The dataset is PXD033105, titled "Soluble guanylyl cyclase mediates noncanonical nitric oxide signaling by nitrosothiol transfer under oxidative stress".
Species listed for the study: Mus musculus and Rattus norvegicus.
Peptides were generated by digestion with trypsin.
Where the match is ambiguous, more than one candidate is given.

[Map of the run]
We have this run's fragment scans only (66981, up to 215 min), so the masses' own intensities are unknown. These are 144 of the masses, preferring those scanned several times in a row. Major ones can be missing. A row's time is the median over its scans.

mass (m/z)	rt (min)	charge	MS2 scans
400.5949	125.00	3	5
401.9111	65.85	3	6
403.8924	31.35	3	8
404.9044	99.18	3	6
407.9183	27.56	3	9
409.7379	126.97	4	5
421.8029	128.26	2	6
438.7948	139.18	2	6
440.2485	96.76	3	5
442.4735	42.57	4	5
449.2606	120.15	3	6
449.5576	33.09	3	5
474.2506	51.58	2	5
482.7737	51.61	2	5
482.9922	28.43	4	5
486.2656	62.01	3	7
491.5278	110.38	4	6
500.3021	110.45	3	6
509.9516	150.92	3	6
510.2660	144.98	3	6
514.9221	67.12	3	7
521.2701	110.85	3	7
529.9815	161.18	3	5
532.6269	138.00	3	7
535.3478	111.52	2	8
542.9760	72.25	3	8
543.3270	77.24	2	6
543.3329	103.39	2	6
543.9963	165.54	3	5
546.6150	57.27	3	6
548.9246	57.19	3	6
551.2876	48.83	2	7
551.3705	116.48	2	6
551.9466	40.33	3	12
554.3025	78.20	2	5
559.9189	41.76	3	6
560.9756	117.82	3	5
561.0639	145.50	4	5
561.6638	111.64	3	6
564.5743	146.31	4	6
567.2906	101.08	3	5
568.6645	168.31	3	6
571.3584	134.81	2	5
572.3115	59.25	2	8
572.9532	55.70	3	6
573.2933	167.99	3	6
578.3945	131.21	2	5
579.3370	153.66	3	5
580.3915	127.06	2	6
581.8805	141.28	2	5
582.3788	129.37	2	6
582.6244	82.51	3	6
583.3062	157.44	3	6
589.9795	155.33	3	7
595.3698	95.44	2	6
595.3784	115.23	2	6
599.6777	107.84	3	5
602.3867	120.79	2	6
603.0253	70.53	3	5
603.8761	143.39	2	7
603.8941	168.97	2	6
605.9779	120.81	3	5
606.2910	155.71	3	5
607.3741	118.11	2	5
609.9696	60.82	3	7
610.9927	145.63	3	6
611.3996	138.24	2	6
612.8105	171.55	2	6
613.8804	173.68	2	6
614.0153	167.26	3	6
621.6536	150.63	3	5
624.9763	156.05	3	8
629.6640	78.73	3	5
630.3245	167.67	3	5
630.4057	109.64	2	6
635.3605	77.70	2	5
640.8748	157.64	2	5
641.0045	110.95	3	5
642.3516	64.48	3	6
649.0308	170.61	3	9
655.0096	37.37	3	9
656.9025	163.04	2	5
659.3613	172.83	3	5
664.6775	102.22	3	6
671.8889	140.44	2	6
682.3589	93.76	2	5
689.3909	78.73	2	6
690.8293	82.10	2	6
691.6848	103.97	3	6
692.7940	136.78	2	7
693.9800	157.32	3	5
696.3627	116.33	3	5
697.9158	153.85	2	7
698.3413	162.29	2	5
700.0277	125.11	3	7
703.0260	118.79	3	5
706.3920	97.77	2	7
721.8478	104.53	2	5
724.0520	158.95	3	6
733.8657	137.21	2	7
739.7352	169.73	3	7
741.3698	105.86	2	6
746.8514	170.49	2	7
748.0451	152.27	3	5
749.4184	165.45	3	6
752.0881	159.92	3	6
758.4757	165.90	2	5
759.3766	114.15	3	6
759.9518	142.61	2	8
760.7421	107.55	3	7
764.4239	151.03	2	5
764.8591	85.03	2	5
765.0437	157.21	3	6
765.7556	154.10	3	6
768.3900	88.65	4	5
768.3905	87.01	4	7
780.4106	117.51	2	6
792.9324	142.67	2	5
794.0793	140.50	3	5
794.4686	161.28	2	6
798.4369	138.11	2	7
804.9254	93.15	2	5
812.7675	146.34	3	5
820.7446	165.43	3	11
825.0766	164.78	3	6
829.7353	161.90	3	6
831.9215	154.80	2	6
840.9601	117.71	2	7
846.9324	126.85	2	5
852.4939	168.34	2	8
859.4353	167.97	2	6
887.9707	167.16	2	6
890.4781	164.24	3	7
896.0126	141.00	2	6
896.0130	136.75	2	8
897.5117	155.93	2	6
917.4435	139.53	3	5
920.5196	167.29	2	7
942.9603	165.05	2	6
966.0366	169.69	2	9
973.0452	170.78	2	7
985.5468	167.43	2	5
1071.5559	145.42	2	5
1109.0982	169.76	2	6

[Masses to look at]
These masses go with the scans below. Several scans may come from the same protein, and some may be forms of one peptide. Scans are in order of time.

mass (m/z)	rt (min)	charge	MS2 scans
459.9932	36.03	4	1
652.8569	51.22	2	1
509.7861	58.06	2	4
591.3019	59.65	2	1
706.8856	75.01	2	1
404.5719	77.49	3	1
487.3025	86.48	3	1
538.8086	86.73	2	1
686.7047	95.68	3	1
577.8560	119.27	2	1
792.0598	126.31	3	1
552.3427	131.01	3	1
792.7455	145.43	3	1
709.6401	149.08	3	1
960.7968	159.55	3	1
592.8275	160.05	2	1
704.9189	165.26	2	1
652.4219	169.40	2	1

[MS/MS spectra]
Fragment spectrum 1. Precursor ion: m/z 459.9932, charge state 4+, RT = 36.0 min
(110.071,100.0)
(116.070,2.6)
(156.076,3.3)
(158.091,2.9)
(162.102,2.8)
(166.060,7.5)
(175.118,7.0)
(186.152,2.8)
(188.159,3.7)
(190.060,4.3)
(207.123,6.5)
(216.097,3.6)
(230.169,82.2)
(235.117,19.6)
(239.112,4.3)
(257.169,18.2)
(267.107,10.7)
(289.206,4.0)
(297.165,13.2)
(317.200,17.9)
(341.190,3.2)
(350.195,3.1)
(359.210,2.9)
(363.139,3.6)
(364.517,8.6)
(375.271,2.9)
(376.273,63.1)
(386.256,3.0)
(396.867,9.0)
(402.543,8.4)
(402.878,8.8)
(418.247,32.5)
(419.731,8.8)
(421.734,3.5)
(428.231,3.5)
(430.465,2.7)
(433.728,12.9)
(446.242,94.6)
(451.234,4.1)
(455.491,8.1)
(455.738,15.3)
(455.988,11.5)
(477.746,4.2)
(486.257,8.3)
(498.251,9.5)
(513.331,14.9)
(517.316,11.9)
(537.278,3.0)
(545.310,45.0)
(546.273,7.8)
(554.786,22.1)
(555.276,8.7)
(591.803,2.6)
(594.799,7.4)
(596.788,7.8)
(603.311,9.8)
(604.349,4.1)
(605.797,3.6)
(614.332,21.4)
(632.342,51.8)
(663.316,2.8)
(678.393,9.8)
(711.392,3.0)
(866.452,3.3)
Proposed peptides: {"(+229.16)-SEVSPHENTNHK(+229.16)": "99%"}
Peak annotations: y(1) = 376.273, y(2) = 513.331, y(2) 2+ = 257.169, y(5) 2+ = 421.734, y(6) 2+ = 486.257, y(7) 2+ = 554.786, y(8) 2+ = 603.311, y(8) 3+ = 402.543, b(1) = 317.200, b(2) = 446.242, b(3) = 545.310, b(4) = 632.342, b(6) = 866.452, b(6) 2+ = 433.728, b(7) 2+ = 498.251, b(8) 2+ = 555.276, b(9) 2+ = 605.797, y(6)-NH3 2+ = 477.746, y(8)-NH3 2+ = 594.799, b(2)-H2O = 428.231, b(4)-H2O = 614.332, b(9)-H2O 2+ = 596.788, a(1) = 289.206, a(2) = 418.247, a(3) = 517.316, a(4) = 604.349, parent-H2O 4+ = 455.491, parent-NH3 4+ = 455.738, internal PH-CO = 207.123, internal NT = 216.097, internal PH = 235.117, internal HE-CO = 239.112, internal HE = 267.107, imm H = 110.071, tag ion = 230.169, y(8) 3+ isotope = 402.878, parent-NH3 4+ isotope = 455.988

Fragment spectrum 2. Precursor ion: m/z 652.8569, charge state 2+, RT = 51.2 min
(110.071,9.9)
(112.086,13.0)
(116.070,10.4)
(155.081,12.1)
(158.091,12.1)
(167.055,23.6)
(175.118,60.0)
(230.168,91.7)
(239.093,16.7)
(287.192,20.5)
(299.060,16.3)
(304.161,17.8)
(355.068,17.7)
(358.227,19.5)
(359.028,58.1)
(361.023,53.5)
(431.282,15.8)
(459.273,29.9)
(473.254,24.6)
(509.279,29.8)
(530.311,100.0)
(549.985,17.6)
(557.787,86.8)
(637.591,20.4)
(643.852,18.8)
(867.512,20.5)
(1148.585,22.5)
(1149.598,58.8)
Proposed peptides: {"(+229.16)-GATALQGSQSR": "80%"}
Peak annotations: y(1) = 175.118, b(1) = 287.192, b(2) = 358.227, b(3) = 459.273, b(4) = 530.311, y(1)-NH3 = 158.091, a(3) = 431.282, parent-H2O 2+ = 643.852, imm R-NH3 = 112.086, tag ion = 230.168

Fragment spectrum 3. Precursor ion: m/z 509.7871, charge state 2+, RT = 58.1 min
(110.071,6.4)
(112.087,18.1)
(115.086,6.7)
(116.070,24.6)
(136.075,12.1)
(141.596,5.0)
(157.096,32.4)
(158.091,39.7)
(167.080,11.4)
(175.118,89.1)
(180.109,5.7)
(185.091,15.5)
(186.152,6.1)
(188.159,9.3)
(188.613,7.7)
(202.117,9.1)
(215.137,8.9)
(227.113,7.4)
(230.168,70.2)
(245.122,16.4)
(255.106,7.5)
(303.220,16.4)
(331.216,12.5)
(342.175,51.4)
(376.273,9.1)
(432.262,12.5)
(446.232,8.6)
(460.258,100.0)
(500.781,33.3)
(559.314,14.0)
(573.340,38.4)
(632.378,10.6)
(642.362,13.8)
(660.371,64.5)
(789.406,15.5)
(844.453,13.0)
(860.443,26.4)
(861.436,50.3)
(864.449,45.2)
Proposed peptides: {"(+229.16)-TELSPSR": "80%"}
Peak annotations: y(1) = 175.118, y(4) = 446.232, y(5) = 559.314, b(1) = 331.216, b(2) = 460.258, b(3) = 573.340, b(4) = 660.371, b(6) = 844.453, y(1)-NH3 = 158.091, y(2)-NH3 = 245.122, y(3)-NH3 = 342.175, b(4)-H2O = 642.362, a(1) = 303.220, a(2) = 432.262, a(4) = 632.378, parent-H2O 2+ = 500.781, internal SP-CO = 157.096, internal SP-H2O = 167.080, internal SP = 185.091, imm R-NH3 = 112.087, tag ion = 230.168

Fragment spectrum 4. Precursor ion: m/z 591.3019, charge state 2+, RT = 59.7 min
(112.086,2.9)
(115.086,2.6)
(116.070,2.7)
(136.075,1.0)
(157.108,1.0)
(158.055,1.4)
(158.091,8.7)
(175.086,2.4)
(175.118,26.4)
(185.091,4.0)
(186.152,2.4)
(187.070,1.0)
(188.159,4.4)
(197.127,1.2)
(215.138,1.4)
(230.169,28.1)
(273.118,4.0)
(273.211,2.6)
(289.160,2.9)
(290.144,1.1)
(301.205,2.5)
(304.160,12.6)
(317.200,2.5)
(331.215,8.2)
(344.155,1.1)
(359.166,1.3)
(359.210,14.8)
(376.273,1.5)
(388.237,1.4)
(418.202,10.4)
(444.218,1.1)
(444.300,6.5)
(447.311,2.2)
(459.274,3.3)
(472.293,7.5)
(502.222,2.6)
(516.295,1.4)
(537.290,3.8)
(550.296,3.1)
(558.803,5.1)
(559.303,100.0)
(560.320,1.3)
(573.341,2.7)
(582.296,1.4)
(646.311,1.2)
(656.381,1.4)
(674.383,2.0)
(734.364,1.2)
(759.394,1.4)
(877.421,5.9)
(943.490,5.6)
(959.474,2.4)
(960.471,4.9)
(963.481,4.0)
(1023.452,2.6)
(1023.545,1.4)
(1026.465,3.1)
Proposed peptides: {"(+229.16)-EITTM(+15.99)ADR": "99%"}
Peak annotations: y(1) = 175.118, y(2) = 290.144, b(1) = 359.210, b(2) = 472.293, b(3) = 573.341, b(4) = 674.383, y(1)-H2O = 157.108, y(1)-NH3 = 158.091, y(2)-NH3 = 273.118, y(3)-NH3 = 344.155, y(4)-CH4SO = 444.218, y(6)-CH4SO = 646.311, y(7)-CH4SO = 759.394, b(4)-H2O = 656.381, b(7)-CH4SO = 943.490, a(1) = 331.215, a(2) = 444.300, parent-CH4SO 2+ = 559.303, parent-H2O 2+ = 582.296, imm R-NH3 = 112.086, tag ion = 230.169

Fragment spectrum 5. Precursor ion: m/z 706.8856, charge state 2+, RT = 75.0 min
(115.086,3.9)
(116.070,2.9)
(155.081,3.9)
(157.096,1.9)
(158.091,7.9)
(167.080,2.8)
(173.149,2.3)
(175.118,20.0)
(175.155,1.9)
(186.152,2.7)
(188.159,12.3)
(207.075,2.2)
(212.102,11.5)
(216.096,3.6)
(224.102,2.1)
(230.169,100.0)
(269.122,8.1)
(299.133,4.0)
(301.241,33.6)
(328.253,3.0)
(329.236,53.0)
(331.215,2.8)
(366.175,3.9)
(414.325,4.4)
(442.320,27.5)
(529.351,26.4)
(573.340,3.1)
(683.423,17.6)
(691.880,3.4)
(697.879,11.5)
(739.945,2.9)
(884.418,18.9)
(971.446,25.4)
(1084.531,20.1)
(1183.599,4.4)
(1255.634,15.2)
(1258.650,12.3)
Proposed peptides: {"(+229.16)-VISPGPNSQER": "99%"}
Peak annotations: y(1) = 175.118, y(8) = 884.418, y(9) = 971.446, y(10) = 1084.531, b(1) = 329.236, b(2) = 442.320, b(3) = 529.351, b(5) = 683.423, y(1)-NH3 = 158.091, a(1) = 301.241, a(2) = 414.325, parent-H2O 2+ = 697.879, internal PG = 155.081, internal PN = 212.102, internal SQ = 216.096, internal GPN = 269.122, internal PNS = 299.133, internal PGPN = 366.175, tag ion = 230.169

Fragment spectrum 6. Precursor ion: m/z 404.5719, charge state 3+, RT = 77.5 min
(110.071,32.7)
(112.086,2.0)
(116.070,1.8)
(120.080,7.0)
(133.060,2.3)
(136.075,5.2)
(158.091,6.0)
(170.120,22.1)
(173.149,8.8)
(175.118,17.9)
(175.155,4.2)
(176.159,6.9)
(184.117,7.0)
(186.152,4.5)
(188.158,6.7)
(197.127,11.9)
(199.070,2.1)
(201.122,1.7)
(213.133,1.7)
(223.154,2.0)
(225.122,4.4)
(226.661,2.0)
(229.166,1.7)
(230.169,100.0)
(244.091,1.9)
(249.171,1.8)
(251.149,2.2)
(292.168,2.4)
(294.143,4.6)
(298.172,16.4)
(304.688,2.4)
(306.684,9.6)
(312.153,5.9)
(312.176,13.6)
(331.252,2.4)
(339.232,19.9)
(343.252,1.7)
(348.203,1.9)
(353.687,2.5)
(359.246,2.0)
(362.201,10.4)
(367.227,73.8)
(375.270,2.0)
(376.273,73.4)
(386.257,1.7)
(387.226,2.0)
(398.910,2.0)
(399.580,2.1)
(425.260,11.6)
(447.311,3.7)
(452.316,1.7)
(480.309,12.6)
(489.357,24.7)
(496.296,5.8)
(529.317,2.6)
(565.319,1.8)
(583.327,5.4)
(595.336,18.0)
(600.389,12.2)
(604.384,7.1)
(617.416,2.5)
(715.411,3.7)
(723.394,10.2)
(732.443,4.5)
Proposed peptides: no confident match

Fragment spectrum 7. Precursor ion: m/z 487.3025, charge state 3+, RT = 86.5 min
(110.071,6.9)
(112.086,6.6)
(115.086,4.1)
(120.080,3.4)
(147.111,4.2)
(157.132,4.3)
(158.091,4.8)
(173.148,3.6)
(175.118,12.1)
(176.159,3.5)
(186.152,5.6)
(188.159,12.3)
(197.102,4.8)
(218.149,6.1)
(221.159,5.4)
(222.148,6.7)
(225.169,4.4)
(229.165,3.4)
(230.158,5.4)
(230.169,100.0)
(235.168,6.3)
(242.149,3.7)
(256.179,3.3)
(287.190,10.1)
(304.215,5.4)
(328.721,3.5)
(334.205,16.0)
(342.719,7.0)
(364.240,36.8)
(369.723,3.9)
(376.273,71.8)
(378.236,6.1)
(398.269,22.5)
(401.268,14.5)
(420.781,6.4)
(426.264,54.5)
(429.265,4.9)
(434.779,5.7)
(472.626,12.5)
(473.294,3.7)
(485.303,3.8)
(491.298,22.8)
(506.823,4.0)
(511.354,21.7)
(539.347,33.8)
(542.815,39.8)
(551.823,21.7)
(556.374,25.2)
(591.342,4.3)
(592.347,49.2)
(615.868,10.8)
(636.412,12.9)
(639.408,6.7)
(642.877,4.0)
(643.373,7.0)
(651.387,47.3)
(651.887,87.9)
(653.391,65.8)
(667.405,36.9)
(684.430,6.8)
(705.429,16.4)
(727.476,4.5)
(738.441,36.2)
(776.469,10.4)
Proposed peptides: {"(+229.16)-GRLQAITDK(+229.16)": "99%"}
Peak annotations: y(1) = 376.273, y(2) = 491.298, y(3) = 592.347, y(4) = 705.429, y(5) = 776.469, b(1) = 287.190, b(2) 2+ = 222.148, b(3) = 556.374, b(4) = 684.430, b(4) 2+ = 342.719, b(5) 2+ = 378.236, b(6) 2+ = 434.779, b(7) 2+ = 485.303, b(8) 2+ = 542.815, b(2)-NH3 = 426.264, b(3)-NH3 = 539.347, b(4)-NH3 = 667.405, b(4)-NH3 2+ = 334.205, b(5)-NH3 = 738.441, b(5)-NH3 2+ = 369.723, internal LQ = 242.149, imm R-NH3 = 112.086, tag ion = 230.169

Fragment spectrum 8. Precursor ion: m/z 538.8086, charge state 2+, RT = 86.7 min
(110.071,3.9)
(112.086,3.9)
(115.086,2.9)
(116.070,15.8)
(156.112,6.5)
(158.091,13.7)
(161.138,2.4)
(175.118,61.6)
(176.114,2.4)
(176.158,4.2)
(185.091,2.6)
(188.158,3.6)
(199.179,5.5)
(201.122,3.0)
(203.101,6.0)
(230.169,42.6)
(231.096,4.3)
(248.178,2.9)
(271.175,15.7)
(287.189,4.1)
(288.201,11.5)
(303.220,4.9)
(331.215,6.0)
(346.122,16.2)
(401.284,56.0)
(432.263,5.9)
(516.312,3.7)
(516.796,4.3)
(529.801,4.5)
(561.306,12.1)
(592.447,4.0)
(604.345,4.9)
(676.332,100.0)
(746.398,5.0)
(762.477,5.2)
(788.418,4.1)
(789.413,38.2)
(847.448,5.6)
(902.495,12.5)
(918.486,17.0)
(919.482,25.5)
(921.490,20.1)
Proposed peptides: {"(+229.16)-TTEDIIR": "99%"}
Peak annotations: y(1) = 175.118, y(2) = 288.201, y(3) = 401.284, y(4) = 516.312, y(6) = 746.398, b(1) = 331.215, b(2) = 432.263, b(3) = 561.306, b(4) = 676.332, b(5) = 789.413, b(6) = 902.495, y(1)-NH3 = 158.091, y(2)-NH3 = 271.175, a(1) = 303.220, parent-H2O 2+ = 529.801, internal TE-CO = 203.101, internal TE = 231.096, internal TED = 346.122, imm R-NH3 = 112.086, tag ion = 230.169

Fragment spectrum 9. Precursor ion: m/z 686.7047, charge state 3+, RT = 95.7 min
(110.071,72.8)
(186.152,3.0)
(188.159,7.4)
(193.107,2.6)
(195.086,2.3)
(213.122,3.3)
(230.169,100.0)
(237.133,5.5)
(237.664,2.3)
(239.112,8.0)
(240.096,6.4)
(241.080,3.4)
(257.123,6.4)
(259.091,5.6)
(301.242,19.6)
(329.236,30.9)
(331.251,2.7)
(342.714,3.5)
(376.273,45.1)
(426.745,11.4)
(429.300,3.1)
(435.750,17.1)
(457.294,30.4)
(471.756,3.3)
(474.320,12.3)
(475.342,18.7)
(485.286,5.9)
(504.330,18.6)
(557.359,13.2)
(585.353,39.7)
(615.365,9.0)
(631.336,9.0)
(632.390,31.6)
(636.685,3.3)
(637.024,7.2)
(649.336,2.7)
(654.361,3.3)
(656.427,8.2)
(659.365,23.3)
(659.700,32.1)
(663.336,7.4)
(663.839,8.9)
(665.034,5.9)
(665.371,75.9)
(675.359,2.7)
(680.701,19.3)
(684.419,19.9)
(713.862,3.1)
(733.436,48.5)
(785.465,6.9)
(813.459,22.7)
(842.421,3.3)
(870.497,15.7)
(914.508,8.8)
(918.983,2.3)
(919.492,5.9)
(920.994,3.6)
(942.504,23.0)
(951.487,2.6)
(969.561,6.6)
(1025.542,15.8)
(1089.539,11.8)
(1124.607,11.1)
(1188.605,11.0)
Proposed peptides: {"(+229.16)-VQQVEEM(+15.99)VHTQQK(+229.16)": "99%"}
Peak annotations: y(1) = 376.273, y(2) = 504.330, y(3) = 632.390, y(4) = 733.436, y(5) = 870.497, y(5) 2+ = 435.750, y(6) = 969.561, y(6) 2+ = 485.286, b(1) = 329.236, b(2) = 457.294, b(3) = 585.353, b(4) = 684.419, b(5) = 813.459, b(6) = 942.504, b(7) = 1089.539, b(8) = 1188.605, b(9) 2+ = 663.336, b(10) 2+ = 713.862, y(3)-NH3 = 615.365, y(5)-H2O 2+ = 426.745, b(7)-CH4SO = 1025.542, b(8)-CH4SO = 1124.607, a(1) = 301.242, a(2) = 429.300, a(3) = 557.359, a(4) = 656.427, a(5) = 785.465, a(6) = 914.508, parent-CH4SO 3+ = 665.371, parent-H2O 3+ = 680.701, internal VH = 237.133, internal HT = 239.112, internal EE-H2O = 241.080, internal QQ = 257.123, internal EE = 259.091, imm H = 110.071, tag ion = 230.169, b(9) 2+ isotope = 663.839

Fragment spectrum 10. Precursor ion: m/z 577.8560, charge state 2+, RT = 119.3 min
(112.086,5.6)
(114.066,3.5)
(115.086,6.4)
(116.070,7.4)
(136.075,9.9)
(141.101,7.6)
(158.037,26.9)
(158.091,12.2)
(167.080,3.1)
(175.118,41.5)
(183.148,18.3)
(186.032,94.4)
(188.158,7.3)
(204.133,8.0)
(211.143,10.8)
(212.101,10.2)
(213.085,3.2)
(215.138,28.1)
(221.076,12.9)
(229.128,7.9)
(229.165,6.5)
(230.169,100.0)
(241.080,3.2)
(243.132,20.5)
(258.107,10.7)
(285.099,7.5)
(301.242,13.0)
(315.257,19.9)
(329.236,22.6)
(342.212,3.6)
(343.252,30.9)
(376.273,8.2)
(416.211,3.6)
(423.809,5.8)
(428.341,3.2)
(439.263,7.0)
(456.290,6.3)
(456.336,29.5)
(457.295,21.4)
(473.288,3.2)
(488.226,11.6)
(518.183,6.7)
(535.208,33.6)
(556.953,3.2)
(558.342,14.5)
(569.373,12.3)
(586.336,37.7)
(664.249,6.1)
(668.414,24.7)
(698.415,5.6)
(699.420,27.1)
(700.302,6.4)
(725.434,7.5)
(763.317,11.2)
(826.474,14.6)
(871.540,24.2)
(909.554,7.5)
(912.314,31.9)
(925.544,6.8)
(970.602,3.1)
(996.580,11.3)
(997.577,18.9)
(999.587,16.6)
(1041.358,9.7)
Proposed peptides: {"(+229.16)-VQELPLAR": "99%"}
Peak annotations: y(1) = 175.118, y(4) = 456.290, y(5) = 569.373, y(6) = 698.415, y(7) = 826.474, b(1) = 329.236, b(2) = 457.295, b(3) = 586.336, b(4) = 699.420, b(6) = 909.554, y(1)-NH3 = 158.091, y(2)-NH3 = 229.128, y(3)-NH3 = 342.212, y(4)-NH3 = 439.263, a(1) = 301.242, a(3) = 558.342, imm R-NH3 = 112.086, tag ion = 230.169

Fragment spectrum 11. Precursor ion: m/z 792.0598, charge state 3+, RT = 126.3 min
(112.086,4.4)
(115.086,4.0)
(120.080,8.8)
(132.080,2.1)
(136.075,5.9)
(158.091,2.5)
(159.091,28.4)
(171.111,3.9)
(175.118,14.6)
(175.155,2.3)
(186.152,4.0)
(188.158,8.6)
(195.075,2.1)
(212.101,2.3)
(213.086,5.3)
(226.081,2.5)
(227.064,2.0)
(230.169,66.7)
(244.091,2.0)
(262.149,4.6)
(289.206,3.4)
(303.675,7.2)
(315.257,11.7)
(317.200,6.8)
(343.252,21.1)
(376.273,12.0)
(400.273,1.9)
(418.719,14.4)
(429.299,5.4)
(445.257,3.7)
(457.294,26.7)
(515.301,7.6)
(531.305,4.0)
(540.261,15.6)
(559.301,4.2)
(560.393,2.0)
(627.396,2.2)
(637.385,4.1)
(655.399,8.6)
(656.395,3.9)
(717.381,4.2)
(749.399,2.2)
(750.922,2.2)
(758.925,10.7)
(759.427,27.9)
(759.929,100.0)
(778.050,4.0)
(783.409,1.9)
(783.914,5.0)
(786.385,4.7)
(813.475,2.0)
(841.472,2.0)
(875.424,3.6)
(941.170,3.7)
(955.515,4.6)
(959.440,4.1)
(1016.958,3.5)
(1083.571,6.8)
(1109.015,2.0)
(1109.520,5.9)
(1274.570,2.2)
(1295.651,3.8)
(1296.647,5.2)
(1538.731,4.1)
Proposed peptides: {"(+229.16)-LNPTWNQPDQDTEAGFRR": "99%"}
Peak annotations: y(1) = 175.118, y(5) 2+ = 303.675, y(7) 2+ = 418.719, y(9) 2+ = 540.261, y(16) 2+ = 959.440, b(1) = 343.252, b(2) = 457.294, b(4) = 655.399, b(5) = 841.472, b(6) = 955.515, b(7) = 1083.571, b(9) = 1295.651, b(11) = 1538.731, y(1)-NH3 = 158.091, y(6)-H2O = 717.381, y(11)-NH3 = 1274.570, b(4)-H2O = 637.385, a(1) = 315.257, a(2) = 429.299, a(4) = 627.396, a(5) = 813.475, parent-NH3 3+ = 786.385, imm R-NH3 = 112.086, imm F = 120.080, imm W = 159.091, tag ion = 230.169, b(9) isotope = 1296.647

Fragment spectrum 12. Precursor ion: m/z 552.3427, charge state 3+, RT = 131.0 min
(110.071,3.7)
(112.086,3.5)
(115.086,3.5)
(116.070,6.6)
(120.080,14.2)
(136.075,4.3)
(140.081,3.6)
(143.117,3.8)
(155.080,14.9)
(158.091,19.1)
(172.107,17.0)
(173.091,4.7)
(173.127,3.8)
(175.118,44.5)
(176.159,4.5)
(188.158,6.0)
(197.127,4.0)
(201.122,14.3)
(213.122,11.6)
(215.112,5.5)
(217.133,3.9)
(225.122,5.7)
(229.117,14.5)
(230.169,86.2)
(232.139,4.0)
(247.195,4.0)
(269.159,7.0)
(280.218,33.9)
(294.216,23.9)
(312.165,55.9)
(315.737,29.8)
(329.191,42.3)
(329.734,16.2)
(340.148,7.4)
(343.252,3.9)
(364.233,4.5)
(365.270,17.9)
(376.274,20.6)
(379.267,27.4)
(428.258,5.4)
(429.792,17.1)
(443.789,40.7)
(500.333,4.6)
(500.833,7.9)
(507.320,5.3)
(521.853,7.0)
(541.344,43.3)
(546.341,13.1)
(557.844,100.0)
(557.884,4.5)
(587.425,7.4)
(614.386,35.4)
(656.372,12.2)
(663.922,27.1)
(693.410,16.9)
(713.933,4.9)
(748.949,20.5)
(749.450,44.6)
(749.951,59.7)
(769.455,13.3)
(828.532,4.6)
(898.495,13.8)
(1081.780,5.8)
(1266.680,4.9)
Proposed peptides: {"(+229.16)-K(+229.16)AVELDLVPGR": "99%"}
Peak annotations: y(1) = 175.118, y(2) = 232.139, y(3) = 329.191, y(4) = 428.258, y(5) = 541.344, y(6) = 656.372, y(7) = 769.455, y(8) = 898.495, b(1) = 587.425, b(1) 2+ = 294.216, b(2) 2+ = 329.734, b(3) 2+ = 379.267, b(4) 2+ = 443.789, b(5) 2+ = 500.333, b(6) 2+ = 557.844, b(7) 2+ = 614.386, b(8) 2+ = 663.922, y(1)-NH3 = 158.091, y(2)-NH3 = 215.112, y(3)-NH3 = 312.165, parent-H2O 3+ = 546.341, internal PG = 155.080, internal VP = 197.127, internal VE-CO = 201.122, internal VE = 229.117, imm R-NH3 = 112.086, tag ion = 230.169

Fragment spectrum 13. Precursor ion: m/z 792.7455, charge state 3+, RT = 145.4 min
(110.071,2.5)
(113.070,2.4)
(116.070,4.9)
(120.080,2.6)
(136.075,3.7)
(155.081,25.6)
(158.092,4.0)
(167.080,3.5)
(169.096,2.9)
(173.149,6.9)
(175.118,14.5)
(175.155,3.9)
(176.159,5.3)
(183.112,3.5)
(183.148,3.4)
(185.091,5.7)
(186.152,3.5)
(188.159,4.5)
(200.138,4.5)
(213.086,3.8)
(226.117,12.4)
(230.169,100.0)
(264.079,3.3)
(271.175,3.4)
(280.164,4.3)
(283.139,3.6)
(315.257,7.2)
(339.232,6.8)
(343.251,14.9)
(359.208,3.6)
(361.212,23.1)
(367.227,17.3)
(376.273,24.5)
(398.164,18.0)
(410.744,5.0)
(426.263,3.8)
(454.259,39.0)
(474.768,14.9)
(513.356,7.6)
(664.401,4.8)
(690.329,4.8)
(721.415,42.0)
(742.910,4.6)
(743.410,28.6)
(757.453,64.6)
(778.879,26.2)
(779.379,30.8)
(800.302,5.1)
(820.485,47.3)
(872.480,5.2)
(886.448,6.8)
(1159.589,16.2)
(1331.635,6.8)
Proposed peptides: {"(+229.16)-HSPLGVPGAGDGTEDPSLTALR": "90%"}
Peak annotations: y(1) = 175.118, y(7) = 757.453, y(8) = 872.480, y(11) = 1159.589, y(13) = 1331.635, y(16) 2+ = 778.879, b(1) = 367.227, b(2) = 454.259, b(4) = 664.401, b(5) = 721.415, b(5) 2+ = 361.212, b(6) = 820.485, b(6) 2+ = 410.744, y(1)-NH3 = 158.092, y(2)-NH3 = 271.175, a(1) = 339.232, a(2) = 426.263, internal PG = 155.081, internal SP-H2O = 167.080, internal SP = 185.091, internal DP = 213.086, internal PGA = 226.117, internal PGAG = 283.139, internal PGAGD = 398.164, imm H = 110.071, tag ion = 230.169, y(16) 2+ isotope = 779.379

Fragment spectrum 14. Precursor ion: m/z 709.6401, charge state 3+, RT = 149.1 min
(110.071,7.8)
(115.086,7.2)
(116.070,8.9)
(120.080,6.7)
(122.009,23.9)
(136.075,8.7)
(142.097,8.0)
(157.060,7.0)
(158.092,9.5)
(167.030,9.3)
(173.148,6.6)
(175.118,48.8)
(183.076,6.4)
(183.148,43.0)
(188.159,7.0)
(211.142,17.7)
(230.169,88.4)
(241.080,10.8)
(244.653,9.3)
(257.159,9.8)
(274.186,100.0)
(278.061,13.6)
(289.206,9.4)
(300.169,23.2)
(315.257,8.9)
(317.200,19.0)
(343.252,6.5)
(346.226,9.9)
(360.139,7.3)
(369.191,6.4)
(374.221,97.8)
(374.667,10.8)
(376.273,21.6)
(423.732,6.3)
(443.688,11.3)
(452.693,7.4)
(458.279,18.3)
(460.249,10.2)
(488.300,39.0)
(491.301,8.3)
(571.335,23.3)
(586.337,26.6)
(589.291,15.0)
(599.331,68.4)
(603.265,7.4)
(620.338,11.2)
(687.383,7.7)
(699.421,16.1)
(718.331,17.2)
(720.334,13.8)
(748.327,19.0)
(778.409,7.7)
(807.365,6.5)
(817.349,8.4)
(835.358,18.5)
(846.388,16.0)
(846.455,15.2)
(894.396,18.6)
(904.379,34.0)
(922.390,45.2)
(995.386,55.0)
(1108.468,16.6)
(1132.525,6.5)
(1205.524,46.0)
Proposed peptides: {"(+229.16)-SGPQC(+45.99)SSPIC(+45.99)QEEADVR": "99%"}
Peak annotations: y(1) = 175.118, y(2) = 274.186, y(4) = 460.249, y(5) = 589.291, y(6) = 718.331, y(7) = 846.388, y(8) = 995.386, y(9) = 1108.468, y(10) = 1205.524, y(10) 2+ = 603.265, b(1) = 317.200, b(2) = 374.221, b(4) = 599.331, b(5) = 748.327, b(6) = 835.358, b(7) = 922.390, b(9) = 1132.525, y(1)-NH3 = 158.092, y(2)-NH3 = 257.159, b(6)-H2O = 817.349, b(7)-H2O = 904.379, a(1) = 289.206, a(2) = 346.226, a(4) = 571.335, a(5) = 720.334, a(6) = 807.365, a(7) = 894.396, internal PI-CO = 183.148, internal PI = 211.142, internal QC(+45.99) = 278.061, internal PIC(+45.99) = 360.139, tag ion = 230.169

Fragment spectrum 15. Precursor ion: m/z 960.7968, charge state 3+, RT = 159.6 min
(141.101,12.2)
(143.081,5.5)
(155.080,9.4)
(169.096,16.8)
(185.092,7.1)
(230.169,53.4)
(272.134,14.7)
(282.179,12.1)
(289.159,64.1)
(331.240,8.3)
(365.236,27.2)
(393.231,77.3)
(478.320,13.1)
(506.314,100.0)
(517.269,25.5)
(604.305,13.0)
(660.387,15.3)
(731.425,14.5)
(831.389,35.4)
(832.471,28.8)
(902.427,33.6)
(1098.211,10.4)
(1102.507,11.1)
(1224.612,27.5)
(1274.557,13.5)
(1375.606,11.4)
Proposed peptides: {"(+229.16)-YIPGATM(+15.99)GTSPALTGDEAAGAADLDNR": "99%"}
Peak annotations: y(2) = 289.159, y(4) = 517.269, y(8) = 831.389, y(9) = 902.427, y(11) = 1102.507, y(13) = 1274.557, y(14) = 1375.606, b(1) = 393.231, b(2) = 506.314, b(4) = 660.387, b(5) = 731.425, b(6) = 832.471, b(10) = 1224.612, y(2)-NH3 = 272.134, a(1) = 365.236, a(2) = 478.320, internal PA-CO = 141.101, internal AA = 143.081, internal PG = 155.080, internal PA = 169.096, internal SP = 185.092, internal PAL = 282.179, tag ion = 230.169

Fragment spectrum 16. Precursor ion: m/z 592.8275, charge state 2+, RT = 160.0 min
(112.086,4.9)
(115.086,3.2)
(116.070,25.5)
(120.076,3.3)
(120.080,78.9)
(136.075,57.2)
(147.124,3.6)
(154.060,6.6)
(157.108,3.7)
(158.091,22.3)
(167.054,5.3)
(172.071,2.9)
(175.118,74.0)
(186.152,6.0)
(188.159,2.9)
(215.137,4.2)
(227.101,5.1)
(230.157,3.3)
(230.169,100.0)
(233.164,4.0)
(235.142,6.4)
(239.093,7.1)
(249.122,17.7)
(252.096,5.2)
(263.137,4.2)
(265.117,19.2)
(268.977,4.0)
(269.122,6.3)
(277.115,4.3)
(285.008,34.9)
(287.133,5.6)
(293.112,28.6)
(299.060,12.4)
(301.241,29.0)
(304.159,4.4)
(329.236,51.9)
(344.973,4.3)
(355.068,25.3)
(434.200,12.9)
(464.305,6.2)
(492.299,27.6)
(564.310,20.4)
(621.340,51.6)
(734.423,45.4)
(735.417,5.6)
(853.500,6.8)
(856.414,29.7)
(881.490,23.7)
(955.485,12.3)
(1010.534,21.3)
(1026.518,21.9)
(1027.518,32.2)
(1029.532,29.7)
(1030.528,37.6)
Proposed peptides: {"(+229.16)-VYELFER": "99%"}
Peak annotations: y(1) = 175.118, y(2) = 304.159, y(4) = 564.310, y(6) = 856.414, b(1) = 329.236, b(2) = 492.299, b(3) = 621.340, b(4) = 734.423, b(5) = 881.490, b(6) = 1010.534, y(1)-H2O = 157.108, y(1)-NH3 = 158.091, y(2)-NH3 = 287.133, y(3)-NH3 = 434.200, a(1) = 301.241, a(2) = 464.305, a(5) = 853.500, internal FE-CO = 249.122, internal YE-CO = 265.117, internal FE = 277.115, internal YE = 293.112, imm R-NH3 = 112.086, imm F = 120.080, imm Y = 136.075, tag ion = 230.169

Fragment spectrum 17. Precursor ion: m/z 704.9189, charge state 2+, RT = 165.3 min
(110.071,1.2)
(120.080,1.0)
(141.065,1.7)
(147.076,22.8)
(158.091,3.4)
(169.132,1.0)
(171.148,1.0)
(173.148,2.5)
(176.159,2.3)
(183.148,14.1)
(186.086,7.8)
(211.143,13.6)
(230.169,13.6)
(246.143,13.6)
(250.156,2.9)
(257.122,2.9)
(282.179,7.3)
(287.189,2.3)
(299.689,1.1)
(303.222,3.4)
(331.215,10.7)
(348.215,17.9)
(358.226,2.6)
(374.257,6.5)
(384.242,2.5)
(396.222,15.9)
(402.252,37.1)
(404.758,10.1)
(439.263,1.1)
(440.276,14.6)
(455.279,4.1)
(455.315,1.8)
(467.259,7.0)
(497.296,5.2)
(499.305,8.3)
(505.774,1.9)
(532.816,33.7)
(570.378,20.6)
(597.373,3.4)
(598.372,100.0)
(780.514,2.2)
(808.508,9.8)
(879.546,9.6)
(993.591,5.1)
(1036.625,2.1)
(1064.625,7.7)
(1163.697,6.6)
Proposed peptides: {"(+229.16)-TAPVPLANAVVQ": "99%"}
Peak annotations: y(1) = 147.076, y(2) = 246.143, b(1) = 331.215, b(2) = 402.252, b(3) = 499.305, b(4) = 598.372, b(6) = 808.508, b(7) = 879.546, b(8) = 993.591, b(9) = 1064.625, b(10) = 1163.697, b(2)-H2O = 384.242, a(1) = 303.222, a(2) = 374.257, a(4) = 570.378, a(6) = 780.514, a(9) = 1036.625, internal AN-CO = 158.091, internal PL-CO = 183.148, internal AN = 186.086, internal PL = 211.143, internal ANA = 257.122, internal PLA = 282.179, internal PLAN = 396.222, internal PLANA = 467.259, tag ion = 230.169

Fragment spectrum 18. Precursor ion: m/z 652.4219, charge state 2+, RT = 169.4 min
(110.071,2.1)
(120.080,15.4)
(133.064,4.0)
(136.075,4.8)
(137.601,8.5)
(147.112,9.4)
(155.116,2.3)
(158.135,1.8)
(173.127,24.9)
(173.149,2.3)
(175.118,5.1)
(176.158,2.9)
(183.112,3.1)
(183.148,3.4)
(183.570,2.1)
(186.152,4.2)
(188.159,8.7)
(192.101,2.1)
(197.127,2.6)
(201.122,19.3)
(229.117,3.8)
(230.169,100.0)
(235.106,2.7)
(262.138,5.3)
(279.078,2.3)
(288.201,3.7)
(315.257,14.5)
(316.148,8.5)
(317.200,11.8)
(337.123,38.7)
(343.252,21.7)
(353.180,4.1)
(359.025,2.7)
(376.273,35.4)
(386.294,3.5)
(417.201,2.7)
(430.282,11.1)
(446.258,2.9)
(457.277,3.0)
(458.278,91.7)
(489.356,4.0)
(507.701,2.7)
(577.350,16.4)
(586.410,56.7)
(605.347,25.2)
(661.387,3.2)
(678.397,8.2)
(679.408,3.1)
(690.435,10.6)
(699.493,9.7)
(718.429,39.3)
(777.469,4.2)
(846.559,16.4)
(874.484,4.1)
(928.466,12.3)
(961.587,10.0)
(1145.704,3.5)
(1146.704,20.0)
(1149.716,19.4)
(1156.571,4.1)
Proposed peptides: {"(+229.16)-LDFLPLK(+229.16)": "99%"}
Peak annotations: y(1) = 376.273, y(2) = 489.356, y(3) = 586.410, y(4) = 699.493, y(5) = 846.559, y(6) = 961.587, b(1) = 343.252, b(2) = 458.278, b(3) = 605.347, b(4) = 718.429, a(1) = 315.257, a(2) = 430.282, a(3) = 577.350, a(4) = 690.435, imm F = 120.080, tag ion = 230.169

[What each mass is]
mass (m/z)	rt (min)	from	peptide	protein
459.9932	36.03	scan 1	(+229.16)-SEVSPHENTNHK(+229.16)	Palmd
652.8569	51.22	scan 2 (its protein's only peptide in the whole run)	(+229.16)-GATALQGSQSR (uncertain)	Aurkb, if the peptide is right (rests on one peptide)
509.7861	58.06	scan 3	(+229.16)-TELSPSR (uncertain)	Palmd, if the peptide is right
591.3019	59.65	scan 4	(+229.16)-EITTM(+15.99)ADR	Gtf2b
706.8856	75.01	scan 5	(+229.16)-VISPGPNSQER	Palmd
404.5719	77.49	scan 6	unknown	-
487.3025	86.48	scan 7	(+229.16)-GRLQAITDK(+229.16)	Palmd
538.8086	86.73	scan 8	(+229.16)-TTEDIIR	Palmd
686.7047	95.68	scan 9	(+229.16)-VQQVEEM(+15.99)VHTQQK(+229.16)	Palmd
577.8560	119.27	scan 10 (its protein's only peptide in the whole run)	(+229.16)-VQELPLAR	Nfyc (rests on one peptide)
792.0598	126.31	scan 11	(+229.16)-LNPTWNQPDQDTEAGFRR	Myg1
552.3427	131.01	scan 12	(+229.16)-K(+229.16)AVELDLVPGR	Gtf2b
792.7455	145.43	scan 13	(+229.16)-HSPLGVPGAGDGTEDPSLTALR	Palmd
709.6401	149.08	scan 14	(+229.16)-SGPQC(+45.99)SSPIC(+45.99)QEEADVR	Palmd
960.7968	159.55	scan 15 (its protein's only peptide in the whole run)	(+229.16)-YIPGATM(+15.99)GTSPALTGDEAAGAADLDNR	Irs1 (rests on one peptide)
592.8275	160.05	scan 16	(+229.16)-VYELFER	Sart3
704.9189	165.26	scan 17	(+229.16)-TAPVPLANAVVQ	Myg1
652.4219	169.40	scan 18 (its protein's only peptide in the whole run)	(+229.16)-LDFLPLK(+229.16)	Zfand2b (rests on one peptide)

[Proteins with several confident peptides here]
- Scans 1, 5, 7, 8, 9, 13 and 14: 7 peptides of Palmdelphin (Palmd, Q4KM62, Rattus norvegicus). These scans cover residues 9-17, 116-122, 276-286, 334-346, 380-396, 486-497 and 519-540 of its 551 residues. Scan 3 may belong here too.
- Scans 4 and 12: 2 peptides of Transcription initiation factor IIB (Gtf2b, P62916, Rattus norvegicus). These scans cover residues 120-127 and 238-248 of its 316 residues.
- Scans 11 and 17: 2 peptides of MYG1 exonuclease (Myg1, Q641W2, Rattus norvegicus). These scans cover residues 202-219 and 370-381 of its 381 residues.